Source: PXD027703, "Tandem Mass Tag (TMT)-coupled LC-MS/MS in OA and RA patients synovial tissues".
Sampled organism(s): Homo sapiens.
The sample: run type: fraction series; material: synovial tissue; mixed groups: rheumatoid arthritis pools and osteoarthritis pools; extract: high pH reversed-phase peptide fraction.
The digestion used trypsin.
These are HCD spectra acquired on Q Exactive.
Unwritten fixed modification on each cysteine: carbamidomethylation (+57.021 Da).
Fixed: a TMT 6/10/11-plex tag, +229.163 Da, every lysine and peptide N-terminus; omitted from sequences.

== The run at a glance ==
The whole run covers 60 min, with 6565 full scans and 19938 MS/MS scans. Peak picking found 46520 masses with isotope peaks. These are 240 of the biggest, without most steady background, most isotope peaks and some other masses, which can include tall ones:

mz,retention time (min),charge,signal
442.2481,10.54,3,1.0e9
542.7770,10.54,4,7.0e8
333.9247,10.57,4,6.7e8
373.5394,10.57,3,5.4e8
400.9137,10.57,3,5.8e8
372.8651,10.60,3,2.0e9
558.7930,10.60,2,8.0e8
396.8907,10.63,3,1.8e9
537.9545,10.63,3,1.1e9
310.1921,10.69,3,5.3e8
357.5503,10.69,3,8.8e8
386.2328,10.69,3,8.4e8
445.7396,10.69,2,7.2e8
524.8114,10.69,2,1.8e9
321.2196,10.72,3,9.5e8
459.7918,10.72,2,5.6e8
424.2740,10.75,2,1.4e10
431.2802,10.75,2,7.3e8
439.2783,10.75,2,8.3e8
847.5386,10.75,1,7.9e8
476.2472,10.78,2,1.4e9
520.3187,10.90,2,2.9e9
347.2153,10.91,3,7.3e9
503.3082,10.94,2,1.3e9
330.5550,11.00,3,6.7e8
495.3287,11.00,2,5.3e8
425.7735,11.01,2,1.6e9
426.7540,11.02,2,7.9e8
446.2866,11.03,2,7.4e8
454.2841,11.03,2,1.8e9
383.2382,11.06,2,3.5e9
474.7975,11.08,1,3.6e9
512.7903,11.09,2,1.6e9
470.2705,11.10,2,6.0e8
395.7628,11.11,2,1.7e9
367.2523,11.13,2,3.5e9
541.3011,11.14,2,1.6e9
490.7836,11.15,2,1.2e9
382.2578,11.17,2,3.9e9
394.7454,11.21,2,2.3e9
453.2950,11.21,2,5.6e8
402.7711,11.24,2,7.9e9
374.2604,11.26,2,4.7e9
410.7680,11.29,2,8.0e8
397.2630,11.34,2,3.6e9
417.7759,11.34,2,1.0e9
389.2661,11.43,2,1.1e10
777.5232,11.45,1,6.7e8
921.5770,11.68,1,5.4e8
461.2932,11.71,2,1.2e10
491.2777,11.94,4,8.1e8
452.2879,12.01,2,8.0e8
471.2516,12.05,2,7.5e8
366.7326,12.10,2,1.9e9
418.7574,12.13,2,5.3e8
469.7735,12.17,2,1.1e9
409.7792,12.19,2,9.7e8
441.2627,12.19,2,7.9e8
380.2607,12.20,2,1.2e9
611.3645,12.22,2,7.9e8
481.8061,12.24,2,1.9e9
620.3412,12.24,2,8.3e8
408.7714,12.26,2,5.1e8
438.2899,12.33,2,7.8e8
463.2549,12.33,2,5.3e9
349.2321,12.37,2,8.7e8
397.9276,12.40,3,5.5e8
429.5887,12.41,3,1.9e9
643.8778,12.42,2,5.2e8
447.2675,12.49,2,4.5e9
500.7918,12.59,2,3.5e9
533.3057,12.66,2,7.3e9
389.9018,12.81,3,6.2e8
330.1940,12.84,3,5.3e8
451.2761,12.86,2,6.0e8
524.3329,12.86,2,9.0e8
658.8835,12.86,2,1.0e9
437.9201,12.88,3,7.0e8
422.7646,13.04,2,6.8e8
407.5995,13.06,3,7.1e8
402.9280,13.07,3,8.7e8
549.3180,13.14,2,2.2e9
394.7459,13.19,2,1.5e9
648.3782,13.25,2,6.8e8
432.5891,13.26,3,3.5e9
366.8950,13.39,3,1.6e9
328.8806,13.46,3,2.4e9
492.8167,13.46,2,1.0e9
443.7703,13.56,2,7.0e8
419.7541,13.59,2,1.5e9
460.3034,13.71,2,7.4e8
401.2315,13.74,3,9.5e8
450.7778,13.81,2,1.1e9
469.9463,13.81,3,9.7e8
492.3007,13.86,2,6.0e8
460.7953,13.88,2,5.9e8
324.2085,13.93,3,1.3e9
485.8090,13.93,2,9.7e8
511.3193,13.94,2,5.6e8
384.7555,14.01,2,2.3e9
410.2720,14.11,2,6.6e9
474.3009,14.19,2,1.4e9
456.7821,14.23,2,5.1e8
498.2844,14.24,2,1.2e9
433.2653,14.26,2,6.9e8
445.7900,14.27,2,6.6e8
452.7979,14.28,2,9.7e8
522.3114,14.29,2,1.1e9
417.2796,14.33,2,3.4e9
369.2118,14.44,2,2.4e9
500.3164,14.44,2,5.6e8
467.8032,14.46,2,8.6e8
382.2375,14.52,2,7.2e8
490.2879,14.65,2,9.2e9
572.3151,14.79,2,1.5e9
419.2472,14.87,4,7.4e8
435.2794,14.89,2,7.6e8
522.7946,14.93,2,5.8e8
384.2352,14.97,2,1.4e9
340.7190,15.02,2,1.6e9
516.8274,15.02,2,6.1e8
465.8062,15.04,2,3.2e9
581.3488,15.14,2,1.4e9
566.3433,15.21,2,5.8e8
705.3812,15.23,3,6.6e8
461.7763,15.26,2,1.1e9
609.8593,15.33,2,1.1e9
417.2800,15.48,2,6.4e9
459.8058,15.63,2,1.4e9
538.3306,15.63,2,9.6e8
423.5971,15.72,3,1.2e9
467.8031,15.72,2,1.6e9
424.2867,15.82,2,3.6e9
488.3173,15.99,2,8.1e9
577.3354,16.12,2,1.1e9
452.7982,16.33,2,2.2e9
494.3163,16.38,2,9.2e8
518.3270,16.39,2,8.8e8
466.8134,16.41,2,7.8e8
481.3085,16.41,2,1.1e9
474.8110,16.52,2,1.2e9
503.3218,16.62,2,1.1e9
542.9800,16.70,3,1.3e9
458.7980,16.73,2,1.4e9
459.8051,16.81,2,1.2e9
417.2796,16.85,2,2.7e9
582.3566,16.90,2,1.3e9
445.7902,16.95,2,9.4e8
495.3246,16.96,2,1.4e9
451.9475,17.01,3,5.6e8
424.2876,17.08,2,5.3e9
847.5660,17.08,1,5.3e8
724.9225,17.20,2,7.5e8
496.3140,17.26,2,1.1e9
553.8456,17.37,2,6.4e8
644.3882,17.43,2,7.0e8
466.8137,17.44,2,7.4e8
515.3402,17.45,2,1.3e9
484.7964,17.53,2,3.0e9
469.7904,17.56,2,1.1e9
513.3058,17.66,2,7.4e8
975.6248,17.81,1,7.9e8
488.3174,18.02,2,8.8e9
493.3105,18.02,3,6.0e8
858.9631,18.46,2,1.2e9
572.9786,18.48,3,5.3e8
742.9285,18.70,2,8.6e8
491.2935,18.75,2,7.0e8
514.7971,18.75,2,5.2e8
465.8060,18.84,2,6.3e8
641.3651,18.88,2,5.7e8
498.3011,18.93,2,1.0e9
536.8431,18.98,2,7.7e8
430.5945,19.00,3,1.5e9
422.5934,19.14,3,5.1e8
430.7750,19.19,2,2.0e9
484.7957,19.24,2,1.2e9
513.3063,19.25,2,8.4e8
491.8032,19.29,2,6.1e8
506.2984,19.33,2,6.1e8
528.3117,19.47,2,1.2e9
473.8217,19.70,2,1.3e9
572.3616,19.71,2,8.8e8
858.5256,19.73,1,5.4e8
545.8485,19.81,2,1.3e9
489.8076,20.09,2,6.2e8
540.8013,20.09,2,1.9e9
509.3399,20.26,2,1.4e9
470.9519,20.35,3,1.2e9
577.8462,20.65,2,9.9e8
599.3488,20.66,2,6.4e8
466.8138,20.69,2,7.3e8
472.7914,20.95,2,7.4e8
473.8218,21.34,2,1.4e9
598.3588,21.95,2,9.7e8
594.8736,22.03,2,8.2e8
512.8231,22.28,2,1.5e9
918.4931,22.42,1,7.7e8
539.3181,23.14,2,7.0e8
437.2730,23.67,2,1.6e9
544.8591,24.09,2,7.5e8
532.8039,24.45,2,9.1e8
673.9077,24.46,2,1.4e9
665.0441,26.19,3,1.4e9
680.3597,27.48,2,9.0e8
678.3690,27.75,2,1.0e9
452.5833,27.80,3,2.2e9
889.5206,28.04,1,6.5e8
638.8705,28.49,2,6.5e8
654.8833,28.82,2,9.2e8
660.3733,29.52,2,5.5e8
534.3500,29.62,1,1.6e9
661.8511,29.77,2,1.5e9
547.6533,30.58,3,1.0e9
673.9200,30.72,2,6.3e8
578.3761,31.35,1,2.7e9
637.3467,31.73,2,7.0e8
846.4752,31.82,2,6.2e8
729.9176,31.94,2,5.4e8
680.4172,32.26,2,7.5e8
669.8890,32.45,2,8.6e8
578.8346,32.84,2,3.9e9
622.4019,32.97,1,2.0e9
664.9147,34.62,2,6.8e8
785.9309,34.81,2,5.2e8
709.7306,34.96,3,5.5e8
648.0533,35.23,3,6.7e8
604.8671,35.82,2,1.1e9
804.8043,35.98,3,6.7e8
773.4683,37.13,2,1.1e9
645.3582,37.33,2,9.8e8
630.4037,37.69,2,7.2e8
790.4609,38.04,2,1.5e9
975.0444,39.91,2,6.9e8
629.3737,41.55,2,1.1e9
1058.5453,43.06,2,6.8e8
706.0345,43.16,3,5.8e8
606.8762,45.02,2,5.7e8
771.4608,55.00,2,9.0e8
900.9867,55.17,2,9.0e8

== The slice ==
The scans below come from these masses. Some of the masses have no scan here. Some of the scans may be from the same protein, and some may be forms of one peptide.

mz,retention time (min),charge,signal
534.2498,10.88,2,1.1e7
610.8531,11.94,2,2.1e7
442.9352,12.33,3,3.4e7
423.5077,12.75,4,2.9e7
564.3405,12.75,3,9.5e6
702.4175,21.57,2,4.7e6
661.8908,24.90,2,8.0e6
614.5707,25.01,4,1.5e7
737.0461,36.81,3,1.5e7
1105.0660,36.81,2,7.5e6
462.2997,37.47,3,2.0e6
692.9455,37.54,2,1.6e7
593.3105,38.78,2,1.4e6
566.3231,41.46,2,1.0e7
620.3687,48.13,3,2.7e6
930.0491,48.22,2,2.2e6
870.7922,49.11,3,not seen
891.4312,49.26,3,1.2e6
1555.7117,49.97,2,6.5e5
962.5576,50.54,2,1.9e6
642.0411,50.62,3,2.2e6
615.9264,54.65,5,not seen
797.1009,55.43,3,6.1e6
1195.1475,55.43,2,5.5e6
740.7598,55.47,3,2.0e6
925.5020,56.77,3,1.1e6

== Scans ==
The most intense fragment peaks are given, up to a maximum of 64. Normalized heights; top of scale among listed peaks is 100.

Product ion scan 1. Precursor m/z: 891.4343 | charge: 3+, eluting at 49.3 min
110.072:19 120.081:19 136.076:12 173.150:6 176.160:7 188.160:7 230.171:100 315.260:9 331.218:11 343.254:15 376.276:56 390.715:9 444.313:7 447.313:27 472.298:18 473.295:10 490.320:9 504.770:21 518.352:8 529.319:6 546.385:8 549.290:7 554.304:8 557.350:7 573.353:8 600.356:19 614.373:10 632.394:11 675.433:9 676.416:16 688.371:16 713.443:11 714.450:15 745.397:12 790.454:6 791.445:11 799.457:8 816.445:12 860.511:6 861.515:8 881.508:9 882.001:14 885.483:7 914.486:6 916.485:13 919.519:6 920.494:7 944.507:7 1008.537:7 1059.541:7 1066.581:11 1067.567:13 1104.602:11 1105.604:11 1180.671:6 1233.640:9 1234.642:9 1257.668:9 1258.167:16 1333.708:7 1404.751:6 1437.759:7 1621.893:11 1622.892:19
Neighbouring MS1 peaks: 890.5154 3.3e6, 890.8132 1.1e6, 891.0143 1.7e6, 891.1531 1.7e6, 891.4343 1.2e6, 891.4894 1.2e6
ID: DVLGMAQDEM[Oxidation]AQAFEDWNK
Chance of being right: 90%
Source protein: 6-phosphogluconate dehydrogenase, decarboxylating (PGD, P52209)
Annotated peaks: 230.171 (cleaved tag); 376.276 (y1); 120.081 (immonium F); 816.445 (b6); 473.295 (y2-NH3); 614.373 (b4); 490.320 (y2); 944.507 (b7); 1059.541 (b8); 557.350 (b3)

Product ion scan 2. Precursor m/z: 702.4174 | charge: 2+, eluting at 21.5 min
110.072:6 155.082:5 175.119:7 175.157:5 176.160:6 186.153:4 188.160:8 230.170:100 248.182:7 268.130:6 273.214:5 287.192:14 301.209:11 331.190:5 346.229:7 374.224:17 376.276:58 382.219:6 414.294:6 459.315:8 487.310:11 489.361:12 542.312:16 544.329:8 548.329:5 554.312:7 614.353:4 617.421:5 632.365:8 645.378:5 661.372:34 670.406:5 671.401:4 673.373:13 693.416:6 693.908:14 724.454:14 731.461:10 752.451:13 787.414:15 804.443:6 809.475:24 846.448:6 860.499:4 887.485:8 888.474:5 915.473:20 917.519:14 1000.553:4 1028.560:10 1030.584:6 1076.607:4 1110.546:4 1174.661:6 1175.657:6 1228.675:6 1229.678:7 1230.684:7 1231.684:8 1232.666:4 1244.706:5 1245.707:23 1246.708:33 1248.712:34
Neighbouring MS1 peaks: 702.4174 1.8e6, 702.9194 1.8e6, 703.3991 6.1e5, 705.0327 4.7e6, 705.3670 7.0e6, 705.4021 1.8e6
ID: GSIGENQIK
Chance of being right: 99%
Source protein: a variant or close relative of Caldesmon (CALD1, Q05682)
Annotated peaks: 230.170 (cleaved tag); 376.276 (y1); 915.473 (b7); 374.224 (b2); 787.414 (b6); 287.192 (b1); 917.519 (y6); 693.908 (prec-NH3++); 673.373 (b5); 489.361 (y2); 487.310 (b3); 731.461 (y4); 1028.560 (b8); 887.485 (a7); 459.315 (a3); 544.329 (b4); 346.229 (a2); 693.416 (prec-H2O++); 645.378 (a5); 617.421 (y3); 860.499 (y5)

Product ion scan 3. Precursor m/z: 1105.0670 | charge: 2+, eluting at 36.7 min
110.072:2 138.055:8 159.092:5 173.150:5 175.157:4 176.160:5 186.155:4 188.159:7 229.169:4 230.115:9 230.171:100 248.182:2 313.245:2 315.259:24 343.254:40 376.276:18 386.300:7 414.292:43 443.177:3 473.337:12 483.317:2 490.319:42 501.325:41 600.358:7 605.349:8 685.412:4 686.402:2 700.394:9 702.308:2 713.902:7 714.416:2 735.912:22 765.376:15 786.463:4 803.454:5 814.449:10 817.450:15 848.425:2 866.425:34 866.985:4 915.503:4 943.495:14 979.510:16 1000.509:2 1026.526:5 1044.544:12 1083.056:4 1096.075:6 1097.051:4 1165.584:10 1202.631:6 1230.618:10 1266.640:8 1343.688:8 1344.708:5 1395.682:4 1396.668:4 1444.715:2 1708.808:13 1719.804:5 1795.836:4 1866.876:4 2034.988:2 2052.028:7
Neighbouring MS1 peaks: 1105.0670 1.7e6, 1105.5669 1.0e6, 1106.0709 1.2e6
ID: LASPSEETWITCDNK
Chance of being right: 99%
Source protein: Scavenger receptor cysteine-rich type 1 protein M130 (CD163, Q86VB7)
Annotated peaks: 230.171 (cleaved tag); 414.292 (b2); 490.319 (y2); 501.325 (b3); 343.254 (b1); 866.425 (y5); 315.259 (a1); 376.276 (y1); 979.510 (y6); 765.376 (y4); 943.495 (b7); 1708.808 (y12); 1044.544 (b8); 1230.618 (b9); 814.449 (b6); 1165.584 (y7); 1266.640 (y8); 605.349 (y3); 386.300 (a2); 1202.631 (a9); 1026.526 (b8-H2O); 159.092 (immonium W); 1719.804 (b13); 915.503 (a7); 1866.876 (y14); 1395.682 (y9); 685.412 (b5); 1795.836 (y13); 443.177 (internal PSEE); 483.317 (b3-H2O)

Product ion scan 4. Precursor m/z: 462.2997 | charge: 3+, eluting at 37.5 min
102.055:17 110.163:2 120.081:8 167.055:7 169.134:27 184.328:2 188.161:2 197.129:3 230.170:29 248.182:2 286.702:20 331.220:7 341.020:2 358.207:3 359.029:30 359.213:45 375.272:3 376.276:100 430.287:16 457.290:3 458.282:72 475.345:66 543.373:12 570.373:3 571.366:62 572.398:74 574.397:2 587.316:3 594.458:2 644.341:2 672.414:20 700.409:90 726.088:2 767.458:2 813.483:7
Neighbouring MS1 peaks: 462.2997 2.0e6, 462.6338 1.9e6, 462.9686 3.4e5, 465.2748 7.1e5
ID: EVIELPVK
Chance of being right: 99%
Source protein: 26S proteasome regulatory subunit 8 (PSMC5, P62195)
Annotated peaks: 376.276 (y1); 700.409 (b4); 572.398 (y3); 458.282 (b2); 475.345 (y2); 571.366 (b3); 359.213 (b1); 230.170 (cleaved tag); 169.134 (internal PV-CO); 672.414 (a4); 286.702 (y3++); 102.055 (immonium E); 430.287 (a2); 543.373 (a3); 331.220 (a1); 197.129 (internal PV)

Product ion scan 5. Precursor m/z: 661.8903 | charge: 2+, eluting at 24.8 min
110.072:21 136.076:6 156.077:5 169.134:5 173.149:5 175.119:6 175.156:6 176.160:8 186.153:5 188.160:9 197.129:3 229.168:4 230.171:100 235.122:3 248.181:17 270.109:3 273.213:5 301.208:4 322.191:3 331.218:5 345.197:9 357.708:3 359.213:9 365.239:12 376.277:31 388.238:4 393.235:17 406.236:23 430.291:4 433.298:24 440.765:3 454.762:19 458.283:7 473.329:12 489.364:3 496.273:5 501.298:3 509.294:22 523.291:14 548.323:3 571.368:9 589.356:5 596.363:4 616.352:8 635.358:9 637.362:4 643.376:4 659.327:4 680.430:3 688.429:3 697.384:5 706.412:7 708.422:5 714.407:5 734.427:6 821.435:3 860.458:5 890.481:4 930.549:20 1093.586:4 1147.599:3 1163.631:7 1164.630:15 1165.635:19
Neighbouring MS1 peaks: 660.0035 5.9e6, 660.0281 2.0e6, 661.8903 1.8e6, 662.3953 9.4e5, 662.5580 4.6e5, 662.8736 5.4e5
ID: YPVVSDGK
Chance of being right: 99%
Source protein: Procollagen-lysine,2-oxoglutarate 5-dioxygenase 1 (PLOD1, Q02809)
Annotated peaks: 230.171 (cleaved tag); 376.277 (y1); 433.298 (y2); 930.549 (y7); 393.235 (b1); 365.239 (a1); 635.358 (y4); 136.076 (immonium Y); 734.427 (y5); 589.356 (b3); 890.481 (b6); 688.429 (b4); 548.323 (y3)

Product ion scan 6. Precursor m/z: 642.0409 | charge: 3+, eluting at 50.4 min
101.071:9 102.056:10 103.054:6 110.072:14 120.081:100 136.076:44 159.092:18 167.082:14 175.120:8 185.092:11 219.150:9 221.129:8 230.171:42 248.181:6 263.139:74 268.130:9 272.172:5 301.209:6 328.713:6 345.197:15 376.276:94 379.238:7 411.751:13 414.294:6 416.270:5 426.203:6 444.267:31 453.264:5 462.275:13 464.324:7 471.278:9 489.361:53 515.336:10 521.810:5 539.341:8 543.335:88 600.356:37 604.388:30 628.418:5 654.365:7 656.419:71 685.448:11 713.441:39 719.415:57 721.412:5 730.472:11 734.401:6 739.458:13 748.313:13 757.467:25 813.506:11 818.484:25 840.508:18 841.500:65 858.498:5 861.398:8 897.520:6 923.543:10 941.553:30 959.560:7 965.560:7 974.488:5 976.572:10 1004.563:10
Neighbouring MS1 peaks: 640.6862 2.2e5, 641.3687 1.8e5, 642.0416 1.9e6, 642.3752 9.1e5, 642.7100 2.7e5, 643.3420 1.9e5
ID: DVVLTTTFVDDIK
Chance of being right: 99%
Source protein: Complement component C9 (C9, P02748)
Annotated peaks: 120.081 (immonium F); 376.276 (y1); 543.335 (b3); 656.419 (b4); 719.415 (y4); 489.361 (y2); 230.171 (cleaved tag); 444.267 (b2); 604.388 (y3); 941.553 (b7-H2O); 757.467 (b5); 818.484 (y5); 840.508 (b6-H2O); 345.197 (b1); 739.458 (b5-H2O); 515.336 (a3); 959.560 (b7); 965.560 (y6); 416.270 (a2)

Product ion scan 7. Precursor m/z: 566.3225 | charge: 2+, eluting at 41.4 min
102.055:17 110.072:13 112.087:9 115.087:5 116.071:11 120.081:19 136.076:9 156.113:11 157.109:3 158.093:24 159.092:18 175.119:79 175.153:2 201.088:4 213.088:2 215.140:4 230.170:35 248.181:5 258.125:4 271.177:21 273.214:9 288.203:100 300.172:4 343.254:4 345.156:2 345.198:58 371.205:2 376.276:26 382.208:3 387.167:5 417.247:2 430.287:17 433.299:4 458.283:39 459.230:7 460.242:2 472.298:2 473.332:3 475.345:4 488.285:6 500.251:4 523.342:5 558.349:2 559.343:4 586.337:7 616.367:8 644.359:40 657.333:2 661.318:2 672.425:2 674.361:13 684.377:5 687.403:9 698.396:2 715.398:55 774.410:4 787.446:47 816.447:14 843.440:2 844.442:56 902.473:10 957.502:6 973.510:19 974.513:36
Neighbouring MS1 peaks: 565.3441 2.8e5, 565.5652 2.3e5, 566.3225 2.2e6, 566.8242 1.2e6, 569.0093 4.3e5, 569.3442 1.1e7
ID: DIWAELR
Chance of being right: 99%
Source protein: Carnitine O-palmitoyltransferase 2, mitochondrial (CPT2, P23786)
Annotated peaks: 288.203 (y2); 175.119 (y1); 345.198 (b1); 844.442 (b5); 715.398 (b4); 787.446 (y6); 644.359 (b3); 458.283 (b2); 230.170 (cleaved tag); 158.093 (y1-NH3); 271.177 (y2-NH3); 159.092 (immonium W); 430.287 (a2); 102.055 (immonium E); 816.447 (a5); 674.361 (y5); 687.403 (a4); 112.087 (immonium R-NH3); 616.367 (a3); 488.285 (y4); 387.167 (internal WAE); 201.088 (internal AE); 300.172 (internal IW); 258.125 (internal WA); 500.251 (internal IWAE); 157.109 (y1-H2O); 657.333 (y5-NH3); 417.247 (y3)

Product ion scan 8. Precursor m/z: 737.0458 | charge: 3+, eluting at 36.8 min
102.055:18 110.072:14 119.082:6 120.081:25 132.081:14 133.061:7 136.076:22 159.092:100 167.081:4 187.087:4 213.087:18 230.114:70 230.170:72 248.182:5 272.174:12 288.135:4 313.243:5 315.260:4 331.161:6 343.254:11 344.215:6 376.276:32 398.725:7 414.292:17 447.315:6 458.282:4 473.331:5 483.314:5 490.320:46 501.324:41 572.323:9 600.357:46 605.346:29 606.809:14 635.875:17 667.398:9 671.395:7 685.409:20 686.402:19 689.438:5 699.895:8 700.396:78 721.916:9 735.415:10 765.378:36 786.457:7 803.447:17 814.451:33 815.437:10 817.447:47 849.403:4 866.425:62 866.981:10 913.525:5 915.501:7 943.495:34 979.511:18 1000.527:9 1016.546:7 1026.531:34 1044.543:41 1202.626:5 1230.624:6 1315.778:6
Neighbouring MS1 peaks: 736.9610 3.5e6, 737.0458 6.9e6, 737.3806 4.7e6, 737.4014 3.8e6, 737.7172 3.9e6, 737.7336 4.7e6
The same neutral mass as scan 3, at another charge and at about the same time. Shared peaks include that scan's b8, b9, y1, y2, y3, y4, y5 and y6.
ID: LASPSEETWITCDNK
Chance of being right: 99%
Source protein: Scavenger receptor cysteine-rich type 1 protein M130 (CD163, Q86VB7)
Annotated peaks: 159.092 (immonium W); 230.170 (cleaved tag); 866.425 (y5); 490.320 (y2); 501.324 (b3); 1044.543 (b8); 765.378 (y4); 1026.531 (b8-H2O); 943.495 (b7); 814.451 (b6); 376.276 (y1); 605.346 (y3); 685.409 (b5); 979.511 (y6); 102.055 (immonium E); 414.292 (b2); 343.254 (b1); 667.398 (b5-H2O); 915.501 (a7); 786.457 (a6); 1016.546 (a8); 1230.624 (b9); 483.314 (b3-H2O); 1202.626 (a9); 473.331 (a3); 849.403 (y5-NH3); 288.135 (internal TW); 315.260 (a1)
Looks chimeric with: NVEVIELAK [z=2] - 447.315 (y2); 572.323 (b3); 671.395 (b4); 689.438 (y4); 913.525 (b6)

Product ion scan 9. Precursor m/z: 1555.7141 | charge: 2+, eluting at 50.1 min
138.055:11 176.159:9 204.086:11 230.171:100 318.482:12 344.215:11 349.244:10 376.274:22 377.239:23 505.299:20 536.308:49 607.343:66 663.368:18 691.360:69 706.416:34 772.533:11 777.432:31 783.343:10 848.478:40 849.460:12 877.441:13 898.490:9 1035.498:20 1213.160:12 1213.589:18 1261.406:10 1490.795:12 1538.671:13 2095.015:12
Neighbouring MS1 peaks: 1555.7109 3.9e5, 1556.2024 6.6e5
ID: FQGEWGTICDDGWDSYDAAVACK selected as M+1
Chance of being right: 99%
Source protein: Scavenger receptor cysteine-rich type 1 protein M130 (CD163, Q86VB7)
Annotated peaks: 230.171 (cleaved tag); 691.360 (b4); 607.343 (y3); 536.308 (y2); 848.478 (y6); 706.416 (y4); 377.239 (b1); 376.274 (y1); 1035.498 (b7); 505.299 (b2); 663.368 (a4); 1213.589 (y9); 877.441 (b5); 1538.671 (b11); 349.244 (a1)

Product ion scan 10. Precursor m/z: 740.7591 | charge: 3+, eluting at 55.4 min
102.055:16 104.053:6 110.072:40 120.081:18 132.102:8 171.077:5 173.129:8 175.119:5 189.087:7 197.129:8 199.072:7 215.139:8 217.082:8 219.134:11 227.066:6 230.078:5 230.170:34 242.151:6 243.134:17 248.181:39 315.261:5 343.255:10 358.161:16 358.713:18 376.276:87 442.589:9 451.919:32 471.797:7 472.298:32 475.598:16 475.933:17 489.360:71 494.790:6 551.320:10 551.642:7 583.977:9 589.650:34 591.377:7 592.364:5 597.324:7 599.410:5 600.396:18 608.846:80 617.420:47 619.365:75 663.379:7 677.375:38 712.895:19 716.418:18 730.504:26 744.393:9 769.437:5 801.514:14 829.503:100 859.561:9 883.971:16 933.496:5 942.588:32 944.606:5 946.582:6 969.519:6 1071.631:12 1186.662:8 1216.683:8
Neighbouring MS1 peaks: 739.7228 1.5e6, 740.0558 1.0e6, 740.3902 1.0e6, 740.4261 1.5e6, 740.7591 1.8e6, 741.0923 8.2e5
ID: IEFPILEDSSELQLK selected as M+1
Chance of being right: 99%
Source protein: CD109 antigen (CD109, Q6YHK3)
Annotated peaks: 829.503 (b5); 376.276 (y1); 619.365 (b3); 489.360 (y2); 617.420 (y3); 230.170 (cleaved tag); 472.298 (b2); 942.588 (b6); 730.504 (y4); 600.396 (y3-NH3); 120.081 (immonium F); 716.418 (b4); 243.134 (internal LE); 102.055 (immonium E); 358.161 (internal LED); 801.514 (a5); 1071.631 (b7); 343.255 (b1); 215.139 (internal LE-CO); 217.082 (internal SE); 1186.662 (b8); 189.087 (internal SE-CO); 199.072 (internal SE-H2O); 591.377 (a3); 242.151 (internal LQ); 946.582 (y6); 315.261 (a1); 599.410 (y3-H2O)

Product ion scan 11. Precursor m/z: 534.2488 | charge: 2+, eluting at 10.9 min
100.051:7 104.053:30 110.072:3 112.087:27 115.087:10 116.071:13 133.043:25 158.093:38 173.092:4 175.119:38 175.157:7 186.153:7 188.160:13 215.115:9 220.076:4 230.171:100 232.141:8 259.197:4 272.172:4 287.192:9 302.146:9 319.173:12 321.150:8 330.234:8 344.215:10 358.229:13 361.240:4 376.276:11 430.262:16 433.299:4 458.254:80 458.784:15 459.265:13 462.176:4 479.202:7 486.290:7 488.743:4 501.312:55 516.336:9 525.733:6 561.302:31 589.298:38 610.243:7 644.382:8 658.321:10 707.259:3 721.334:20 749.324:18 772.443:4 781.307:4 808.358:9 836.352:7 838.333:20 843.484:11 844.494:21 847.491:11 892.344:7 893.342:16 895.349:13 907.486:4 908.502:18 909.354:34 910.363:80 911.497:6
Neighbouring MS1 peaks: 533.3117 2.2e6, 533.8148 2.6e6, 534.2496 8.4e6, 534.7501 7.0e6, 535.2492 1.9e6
ID: GGNMCSGR
Chance of being right: 99%
Source protein: Scavenger receptor cysteine-rich type 1 protein M130 (CD163, Q86VB7)
Annotated peaks: 230.171 (cleaved tag); 458.254 (b3); 589.298 (b4); 158.093 (y1-NH3); 175.119 (y1); 561.302 (a4); 104.053 (immonium M); 112.087 (immonium R-NH3); 133.043 (immonium C(cam)); 721.334 (a5); 749.324 (b5); 430.262 (a3); 319.173 (y3); 344.215 (b2); 215.115 (y2-NH3); 287.192 (b1); 302.146 (y3-NH3); 232.141 (y2); 479.202 (y4); 610.243 (y5); 836.352 (b6); 525.733 (prec-NH3++); 462.176 (y4-NH3); 781.307 (y7); 259.197 (a1); 707.259 (y6-NH3)

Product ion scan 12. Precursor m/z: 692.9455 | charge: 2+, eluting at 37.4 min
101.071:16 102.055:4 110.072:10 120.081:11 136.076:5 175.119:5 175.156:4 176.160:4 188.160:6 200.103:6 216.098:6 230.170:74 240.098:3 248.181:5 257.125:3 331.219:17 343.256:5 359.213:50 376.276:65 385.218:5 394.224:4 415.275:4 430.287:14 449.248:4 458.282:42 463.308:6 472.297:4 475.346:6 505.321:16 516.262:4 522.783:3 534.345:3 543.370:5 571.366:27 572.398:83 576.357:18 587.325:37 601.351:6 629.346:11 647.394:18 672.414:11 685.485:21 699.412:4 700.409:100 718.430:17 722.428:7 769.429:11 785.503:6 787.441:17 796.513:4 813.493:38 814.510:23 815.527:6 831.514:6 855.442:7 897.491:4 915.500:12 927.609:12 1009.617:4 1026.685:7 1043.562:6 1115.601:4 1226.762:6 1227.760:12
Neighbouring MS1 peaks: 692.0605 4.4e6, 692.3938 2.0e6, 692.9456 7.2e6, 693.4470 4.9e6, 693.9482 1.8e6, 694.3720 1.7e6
The same neutral mass as scan 4, in a different charge state and at about the same time. The peaks in common include scan 4's b1, b2, b3, b4, y1, y2 and y3.
ID: EVIELPVK
Chance of being right: 99%
Source protein: 26S proteasome regulatory subunit 8 (PSMC5, P62195)
Annotated peaks: 700.409 (b4); 572.398 (y3); 230.170 (cleaved tag); 376.276 (y1); 359.213 (b1); 458.282 (b2); 813.493 (b5); 571.366 (b3); 685.485 (y4); 331.219 (a1); 430.287 (a2); 927.609 (y6); 672.414 (a4); 1026.685 (y7); 785.503 (a5); 475.346 (y2); 543.370 (a3); 1009.617 (b7); 796.513 (y5-H2O); 102.055 (immonium E)

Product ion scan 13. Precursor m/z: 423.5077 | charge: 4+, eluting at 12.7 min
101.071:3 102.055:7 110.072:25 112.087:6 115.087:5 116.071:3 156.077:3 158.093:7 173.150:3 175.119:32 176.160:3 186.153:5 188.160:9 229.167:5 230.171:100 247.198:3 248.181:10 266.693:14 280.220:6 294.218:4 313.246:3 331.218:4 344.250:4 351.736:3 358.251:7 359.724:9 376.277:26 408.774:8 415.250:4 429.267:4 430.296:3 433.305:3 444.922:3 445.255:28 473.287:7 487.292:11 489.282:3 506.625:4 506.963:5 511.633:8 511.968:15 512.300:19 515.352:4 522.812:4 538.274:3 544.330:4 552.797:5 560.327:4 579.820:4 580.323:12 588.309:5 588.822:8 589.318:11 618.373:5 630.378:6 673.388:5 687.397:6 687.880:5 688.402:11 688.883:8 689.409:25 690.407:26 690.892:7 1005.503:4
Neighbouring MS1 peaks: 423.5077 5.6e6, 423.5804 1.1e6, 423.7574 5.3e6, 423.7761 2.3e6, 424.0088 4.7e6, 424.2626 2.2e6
ID: KQEEADRK
Chance of being right: 99%
Source protein: Caldesmon (CALD1, Q05682)
Annotated peaks: 230.171 (cleaved tag); 376.277 (y1); 266.693 (y2++); 580.323 (b6++); 487.292 (b4++); 359.724 (y4++); 358.251 (b2++); 102.055 (immonium E); 112.087 (immonium R-NH3); 630.378 (y3-NH3); 552.797 (y7++); 515.352 (y2-NH3); 294.218 (b1++); 522.812 (b5++); 101.071 (immonium Q)

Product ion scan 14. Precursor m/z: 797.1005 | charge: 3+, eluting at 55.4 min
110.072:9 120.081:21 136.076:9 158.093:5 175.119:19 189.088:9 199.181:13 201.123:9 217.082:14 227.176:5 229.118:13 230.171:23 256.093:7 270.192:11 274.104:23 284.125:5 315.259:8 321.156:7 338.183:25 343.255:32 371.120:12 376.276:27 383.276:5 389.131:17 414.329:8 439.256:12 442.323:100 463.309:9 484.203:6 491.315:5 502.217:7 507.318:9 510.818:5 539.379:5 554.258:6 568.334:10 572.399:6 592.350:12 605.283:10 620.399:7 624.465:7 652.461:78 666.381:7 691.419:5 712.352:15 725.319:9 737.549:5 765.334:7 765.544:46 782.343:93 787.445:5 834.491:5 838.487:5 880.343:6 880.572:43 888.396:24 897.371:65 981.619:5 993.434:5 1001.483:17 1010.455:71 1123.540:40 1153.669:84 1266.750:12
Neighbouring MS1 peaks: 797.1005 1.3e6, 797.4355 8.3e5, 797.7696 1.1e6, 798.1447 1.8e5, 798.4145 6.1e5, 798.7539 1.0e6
ID: LVPLLDTGDIIIDGGNSEYR
Chance of being right: 99%
Source protein: 6-phosphogluconate dehydrogenase, decarboxylating (PGD, P52209)
Annotated peaks: 442.323 (b2); 782.343 (y7); 1153.669 (b9); 652.461 (b4); 1010.455 (y9); 897.371 (y8); 765.544 (b5); 880.572 (b6); 1123.540 (y10); 343.255 (b1); 338.183 (y2); 274.104 (internal DTG); 230.171 (cleaved tag); 175.119 (y1); 389.131 (internal DTGD); 217.082 (internal DT); 199.181 (internal LL-CO); 229.118 (internal LD); 439.256 (internal PLLD); 1266.750 (b10); 189.088 (internal DT-CO); 136.076 (immonium Y); 201.123 (internal LD-CO); 725.319 (y6); 315.259 (a1); 414.329 (a2); 624.465 (a4); 321.156 (y2-NH3); 256.093 (internal DTG-H2O); 880.343 (y8-NH3); 554.258 (y4); 539.379 (b3); 737.549 (a5); 158.093 (y1-NH3); 227.176 (internal LL); 981.619 (b7); 993.434 (y9-NH3)

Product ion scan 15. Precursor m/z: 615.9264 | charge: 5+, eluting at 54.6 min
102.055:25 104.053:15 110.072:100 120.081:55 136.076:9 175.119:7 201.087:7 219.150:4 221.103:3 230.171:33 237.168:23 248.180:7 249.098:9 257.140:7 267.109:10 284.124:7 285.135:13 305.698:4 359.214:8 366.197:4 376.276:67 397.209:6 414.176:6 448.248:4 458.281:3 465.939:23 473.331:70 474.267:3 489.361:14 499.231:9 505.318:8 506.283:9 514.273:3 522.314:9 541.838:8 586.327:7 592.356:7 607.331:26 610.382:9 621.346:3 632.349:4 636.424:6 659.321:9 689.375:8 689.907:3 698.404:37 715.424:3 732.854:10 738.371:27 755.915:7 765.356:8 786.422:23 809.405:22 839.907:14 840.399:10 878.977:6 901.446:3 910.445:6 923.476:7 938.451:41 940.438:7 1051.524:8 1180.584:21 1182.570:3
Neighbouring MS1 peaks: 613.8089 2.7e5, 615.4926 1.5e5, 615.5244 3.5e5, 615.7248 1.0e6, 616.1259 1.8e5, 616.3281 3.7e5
ID: unknown

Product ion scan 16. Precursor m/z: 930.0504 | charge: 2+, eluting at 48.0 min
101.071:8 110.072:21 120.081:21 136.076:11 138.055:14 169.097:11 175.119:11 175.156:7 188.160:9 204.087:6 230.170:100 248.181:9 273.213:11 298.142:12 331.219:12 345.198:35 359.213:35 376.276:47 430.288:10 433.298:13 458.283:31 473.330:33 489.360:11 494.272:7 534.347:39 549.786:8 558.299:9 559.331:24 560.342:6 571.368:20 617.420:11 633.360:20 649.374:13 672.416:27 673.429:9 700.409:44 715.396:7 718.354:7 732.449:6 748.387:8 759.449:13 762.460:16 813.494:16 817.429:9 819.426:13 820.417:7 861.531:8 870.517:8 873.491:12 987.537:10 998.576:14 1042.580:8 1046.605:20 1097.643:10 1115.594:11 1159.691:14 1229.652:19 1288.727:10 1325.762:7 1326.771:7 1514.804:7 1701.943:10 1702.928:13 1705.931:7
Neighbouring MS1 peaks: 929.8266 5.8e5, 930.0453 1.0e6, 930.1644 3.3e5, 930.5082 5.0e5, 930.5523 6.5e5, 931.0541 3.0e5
ID: EVLELGQVLDTGK
Chance of being right: 99%
Source protein: Protein canopy homolog 4 (CNPY4, Q8N129)
Annotated peaks: 230.170 (cleaved tag); 376.276 (y1); 700.409 (b4); 534.347 (y3); 359.213 (b1); 458.283 (b2); 672.416 (a4); 571.368 (b3); 1046.605 (y8); 762.460 (y5); 813.494 (b5); 998.576 (b7); 1159.691 (y9); 649.374 (y4); 433.298 (y2); 331.219 (a1); 430.288 (a2); 1097.643 (b8); 1288.727 (y10); 870.517 (b6); 101.071 (immonium Q); 861.531 (y6); 1326.771 (b10 iso1); 1325.762 (b10)
Looks chimeric with: DPEFVFYDQLK [z=2] - 489.360 (y2); 617.420 (y3); 732.449 (y4); 817.429 (b5); 1042.580 (y6); 1514.804 (y10)

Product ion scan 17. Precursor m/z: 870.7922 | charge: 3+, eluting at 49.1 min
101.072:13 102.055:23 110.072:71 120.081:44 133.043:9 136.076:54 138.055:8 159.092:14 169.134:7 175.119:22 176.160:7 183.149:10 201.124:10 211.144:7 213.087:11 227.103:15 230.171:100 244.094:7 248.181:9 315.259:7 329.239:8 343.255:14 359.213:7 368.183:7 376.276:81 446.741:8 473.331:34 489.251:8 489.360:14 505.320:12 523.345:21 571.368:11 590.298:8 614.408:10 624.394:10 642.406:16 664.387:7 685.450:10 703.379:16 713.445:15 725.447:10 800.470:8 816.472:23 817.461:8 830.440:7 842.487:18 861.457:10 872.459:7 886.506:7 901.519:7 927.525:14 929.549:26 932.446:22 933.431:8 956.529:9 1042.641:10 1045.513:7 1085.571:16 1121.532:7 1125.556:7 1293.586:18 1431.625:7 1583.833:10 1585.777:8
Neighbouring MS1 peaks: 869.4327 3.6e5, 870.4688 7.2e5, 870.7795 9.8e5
ID: SGDTLLLLHHGDFSAEEVFHR selected as M+1
Chance of being right: 75%
Source protein: Transmembrane protein 43 (TMEM43, Q9BTV4), if the peptide is right
Annotated peaks: 230.171 (cleaved tag); 110.072 (immonium H); 120.081 (immonium F); 929.549 (b7); 102.055 (immonium E); 816.472 (b6); 175.119 (y1); 1293.586 (y11); 703.379 (b5); 1042.641 (b8); 590.298 (b4); 489.251 (b3); 1121.532 (y9)

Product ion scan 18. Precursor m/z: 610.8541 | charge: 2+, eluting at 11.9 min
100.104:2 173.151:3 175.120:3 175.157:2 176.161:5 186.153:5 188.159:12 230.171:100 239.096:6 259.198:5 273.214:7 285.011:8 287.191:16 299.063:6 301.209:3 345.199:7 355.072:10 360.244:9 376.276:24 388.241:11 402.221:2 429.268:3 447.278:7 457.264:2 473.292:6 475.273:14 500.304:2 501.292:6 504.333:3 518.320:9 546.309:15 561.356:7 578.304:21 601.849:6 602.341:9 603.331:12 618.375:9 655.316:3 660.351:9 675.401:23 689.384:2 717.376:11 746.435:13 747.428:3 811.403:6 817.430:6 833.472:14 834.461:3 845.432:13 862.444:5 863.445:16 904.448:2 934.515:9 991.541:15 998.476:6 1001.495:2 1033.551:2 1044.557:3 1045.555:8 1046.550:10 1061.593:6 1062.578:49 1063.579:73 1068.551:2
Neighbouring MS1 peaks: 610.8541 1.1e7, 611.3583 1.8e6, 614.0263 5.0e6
ID: GTSAGGGQK
Chance of being right: 99%
Source protein: Procollagen-lysine,2-oxoglutarate 5-dioxygenase 1 (PLOD1, Q02809)
Annotated peaks: 230.171 (cleaved tag); 376.276 (y1); 675.401 (y5); 287.191 (b1); 546.309 (b4); 833.472 (y7); 475.273 (b3); 746.435 (y6); 845.432 (b8); 603.331 (b5); 717.376 (b7); 388.241 (b2); 618.375 (y4); 934.515 (y8); 360.244 (a2); 660.351 (b6); 602.341 (prec-NH3++); 447.278 (a3); 561.356 (y3); 601.849 (prec-H2O++); 259.198 (a1); 504.333 (y2); 457.264 (b3-H2O)

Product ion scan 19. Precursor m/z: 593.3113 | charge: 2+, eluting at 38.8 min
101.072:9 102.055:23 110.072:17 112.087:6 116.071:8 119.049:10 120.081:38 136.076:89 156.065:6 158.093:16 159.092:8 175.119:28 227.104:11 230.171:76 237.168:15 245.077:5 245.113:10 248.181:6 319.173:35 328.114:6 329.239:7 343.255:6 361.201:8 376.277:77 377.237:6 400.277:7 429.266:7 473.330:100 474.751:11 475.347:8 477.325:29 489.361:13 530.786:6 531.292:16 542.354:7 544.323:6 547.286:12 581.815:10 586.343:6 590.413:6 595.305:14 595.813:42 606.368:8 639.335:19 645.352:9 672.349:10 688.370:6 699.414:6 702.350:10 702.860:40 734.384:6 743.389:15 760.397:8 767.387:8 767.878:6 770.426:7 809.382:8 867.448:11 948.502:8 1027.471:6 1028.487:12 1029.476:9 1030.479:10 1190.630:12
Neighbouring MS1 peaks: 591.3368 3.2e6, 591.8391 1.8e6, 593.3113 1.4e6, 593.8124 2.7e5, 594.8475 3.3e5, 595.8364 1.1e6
ID: FFDIDSGR
Chance of being right: 95%
Source protein: Plasma membrane calcium-transporting ATPase 4 (ATP2B4, P23634) (or a close relative)
Annotated peaks: 230.171 (cleaved tag); 120.081 (immonium F); 319.173 (y3); 175.119 (y1); 639.335 (b3); 158.093 (y1-NH3); 547.286 (y5); 867.448 (b5); 809.382 (y7); 112.087 (immonium R-NH3); 377.237 (b1)

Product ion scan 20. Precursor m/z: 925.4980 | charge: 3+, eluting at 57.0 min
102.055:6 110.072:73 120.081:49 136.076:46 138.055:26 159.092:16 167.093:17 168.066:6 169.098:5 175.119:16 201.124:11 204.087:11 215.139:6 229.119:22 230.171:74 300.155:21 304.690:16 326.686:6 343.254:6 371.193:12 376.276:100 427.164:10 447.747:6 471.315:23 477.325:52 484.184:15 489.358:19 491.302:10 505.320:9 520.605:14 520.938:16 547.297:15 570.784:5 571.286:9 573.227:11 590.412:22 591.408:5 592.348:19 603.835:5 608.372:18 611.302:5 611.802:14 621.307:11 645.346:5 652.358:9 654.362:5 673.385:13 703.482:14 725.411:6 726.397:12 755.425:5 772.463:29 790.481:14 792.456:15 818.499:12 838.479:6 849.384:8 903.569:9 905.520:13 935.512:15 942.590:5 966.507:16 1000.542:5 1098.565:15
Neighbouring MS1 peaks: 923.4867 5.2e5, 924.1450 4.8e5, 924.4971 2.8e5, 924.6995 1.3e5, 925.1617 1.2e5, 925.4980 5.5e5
ID: ACVIVYYIEDDGEIISDVLK selected as M+2
Chance of being right: 85%
Source protein: CD109 antigen (CD109, Q6YHK3)
Annotated peaks: 376.276 (y1); 230.171 (cleaved tag); 136.076 (immonium Y); 772.463 (b5); 300.155 (internal GEI); 489.358 (y2); 1098.565 (b7); 935.512 (b6); 790.481 (y5); 673.385 (b4); 903.569 (y6); 102.055 (immonium E)

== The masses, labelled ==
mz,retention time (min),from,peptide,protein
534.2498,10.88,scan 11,GGNMCSGR,CD163
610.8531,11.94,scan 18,GTSAGGGQK,PLOD1
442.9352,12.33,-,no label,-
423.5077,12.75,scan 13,KQEEADRK,CALD1
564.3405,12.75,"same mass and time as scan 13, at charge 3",KQEEADRK,CALD1
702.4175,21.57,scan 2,GSIGENQIK,a variant or close relative of CALD1
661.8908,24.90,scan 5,YPVVSDGK,PLOD1
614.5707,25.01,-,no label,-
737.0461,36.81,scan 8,LASPSEETWITCDNK,CD163
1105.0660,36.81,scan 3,LASPSEETWITCDNK,CD163
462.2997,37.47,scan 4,EVIELPVK,PSMC5
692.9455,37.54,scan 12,EVIELPVK,PSMC5
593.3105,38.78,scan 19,FFDIDSGR,ATP2B4 (or a close relative)
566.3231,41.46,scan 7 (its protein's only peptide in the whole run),DIWAELR,CPT2 (rests on one peptide)
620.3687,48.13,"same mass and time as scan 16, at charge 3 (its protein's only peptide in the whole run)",EVLELGQVLDTGK,CNPY4 (rests on one peptide)
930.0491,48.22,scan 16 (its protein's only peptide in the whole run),EVLELGQVLDTGK,CNPY4 (rests on one peptide)
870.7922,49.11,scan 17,SGDTLLLLHHGDFSAEEVFHR selected as M+1 (uncertain),"TMEM43, if the peptide is right"
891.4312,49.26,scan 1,DVLGMAQDEM[Oxidation]AQAFEDWNK,PGD
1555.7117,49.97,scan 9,FQGEWGTICDDGWDSYDAAVACK selected as M+1,CD163
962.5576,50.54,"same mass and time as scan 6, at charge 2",DVVLTTTFVDDIK,C9
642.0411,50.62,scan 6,DVVLTTTFVDDIK,C9
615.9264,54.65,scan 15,no label,-
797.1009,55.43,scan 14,LVPLLDTGDIIIDGGNSEYR,PGD
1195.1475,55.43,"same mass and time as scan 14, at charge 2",LVPLLDTGDIIIDGGNSEYR,PGD
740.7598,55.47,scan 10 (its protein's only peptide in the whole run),IEFPILEDSSELQLK selected as M+1,CD109 (rests on one peptide)
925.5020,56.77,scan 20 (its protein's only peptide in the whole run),ACVIVYYIEDDGEIISDVLK selected as M+2,CD109 (rests on one peptide)

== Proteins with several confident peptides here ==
- Scans 1 and 14: 2 peptides of 6-phosphogluconate dehydrogenase, decarboxylating (PGD, P52209). These scans cover residues 88-107 and 207-225 of its 483 residues.
- Scans 2 and 13: 2 peptides of Caldesmon (CALD1, Q05682) or of its close relatives.
- Scans 3, 8, 9 and 11: 3 peptides of Scavenger receptor cysteine-rich type 1 protein M130 (CD163, Q86VB7). These scans cover residues 164-171, 283-305 and 914-928 of its 1156 residues.
- Scans 5 and 18: 2 peptides of Procollagen-lysine,2-oxoglutarate 5-dioxygenase 1 (PLOD1, Q02809). These scans cover residues 69-77 and 142-149 of its 727 residues.
- Scans 10 and 20: 2 peptides of CD109 antigen (CD109, Q6YHK3). These scans cover residues 430-444 and 529-548 of its 1445 residues.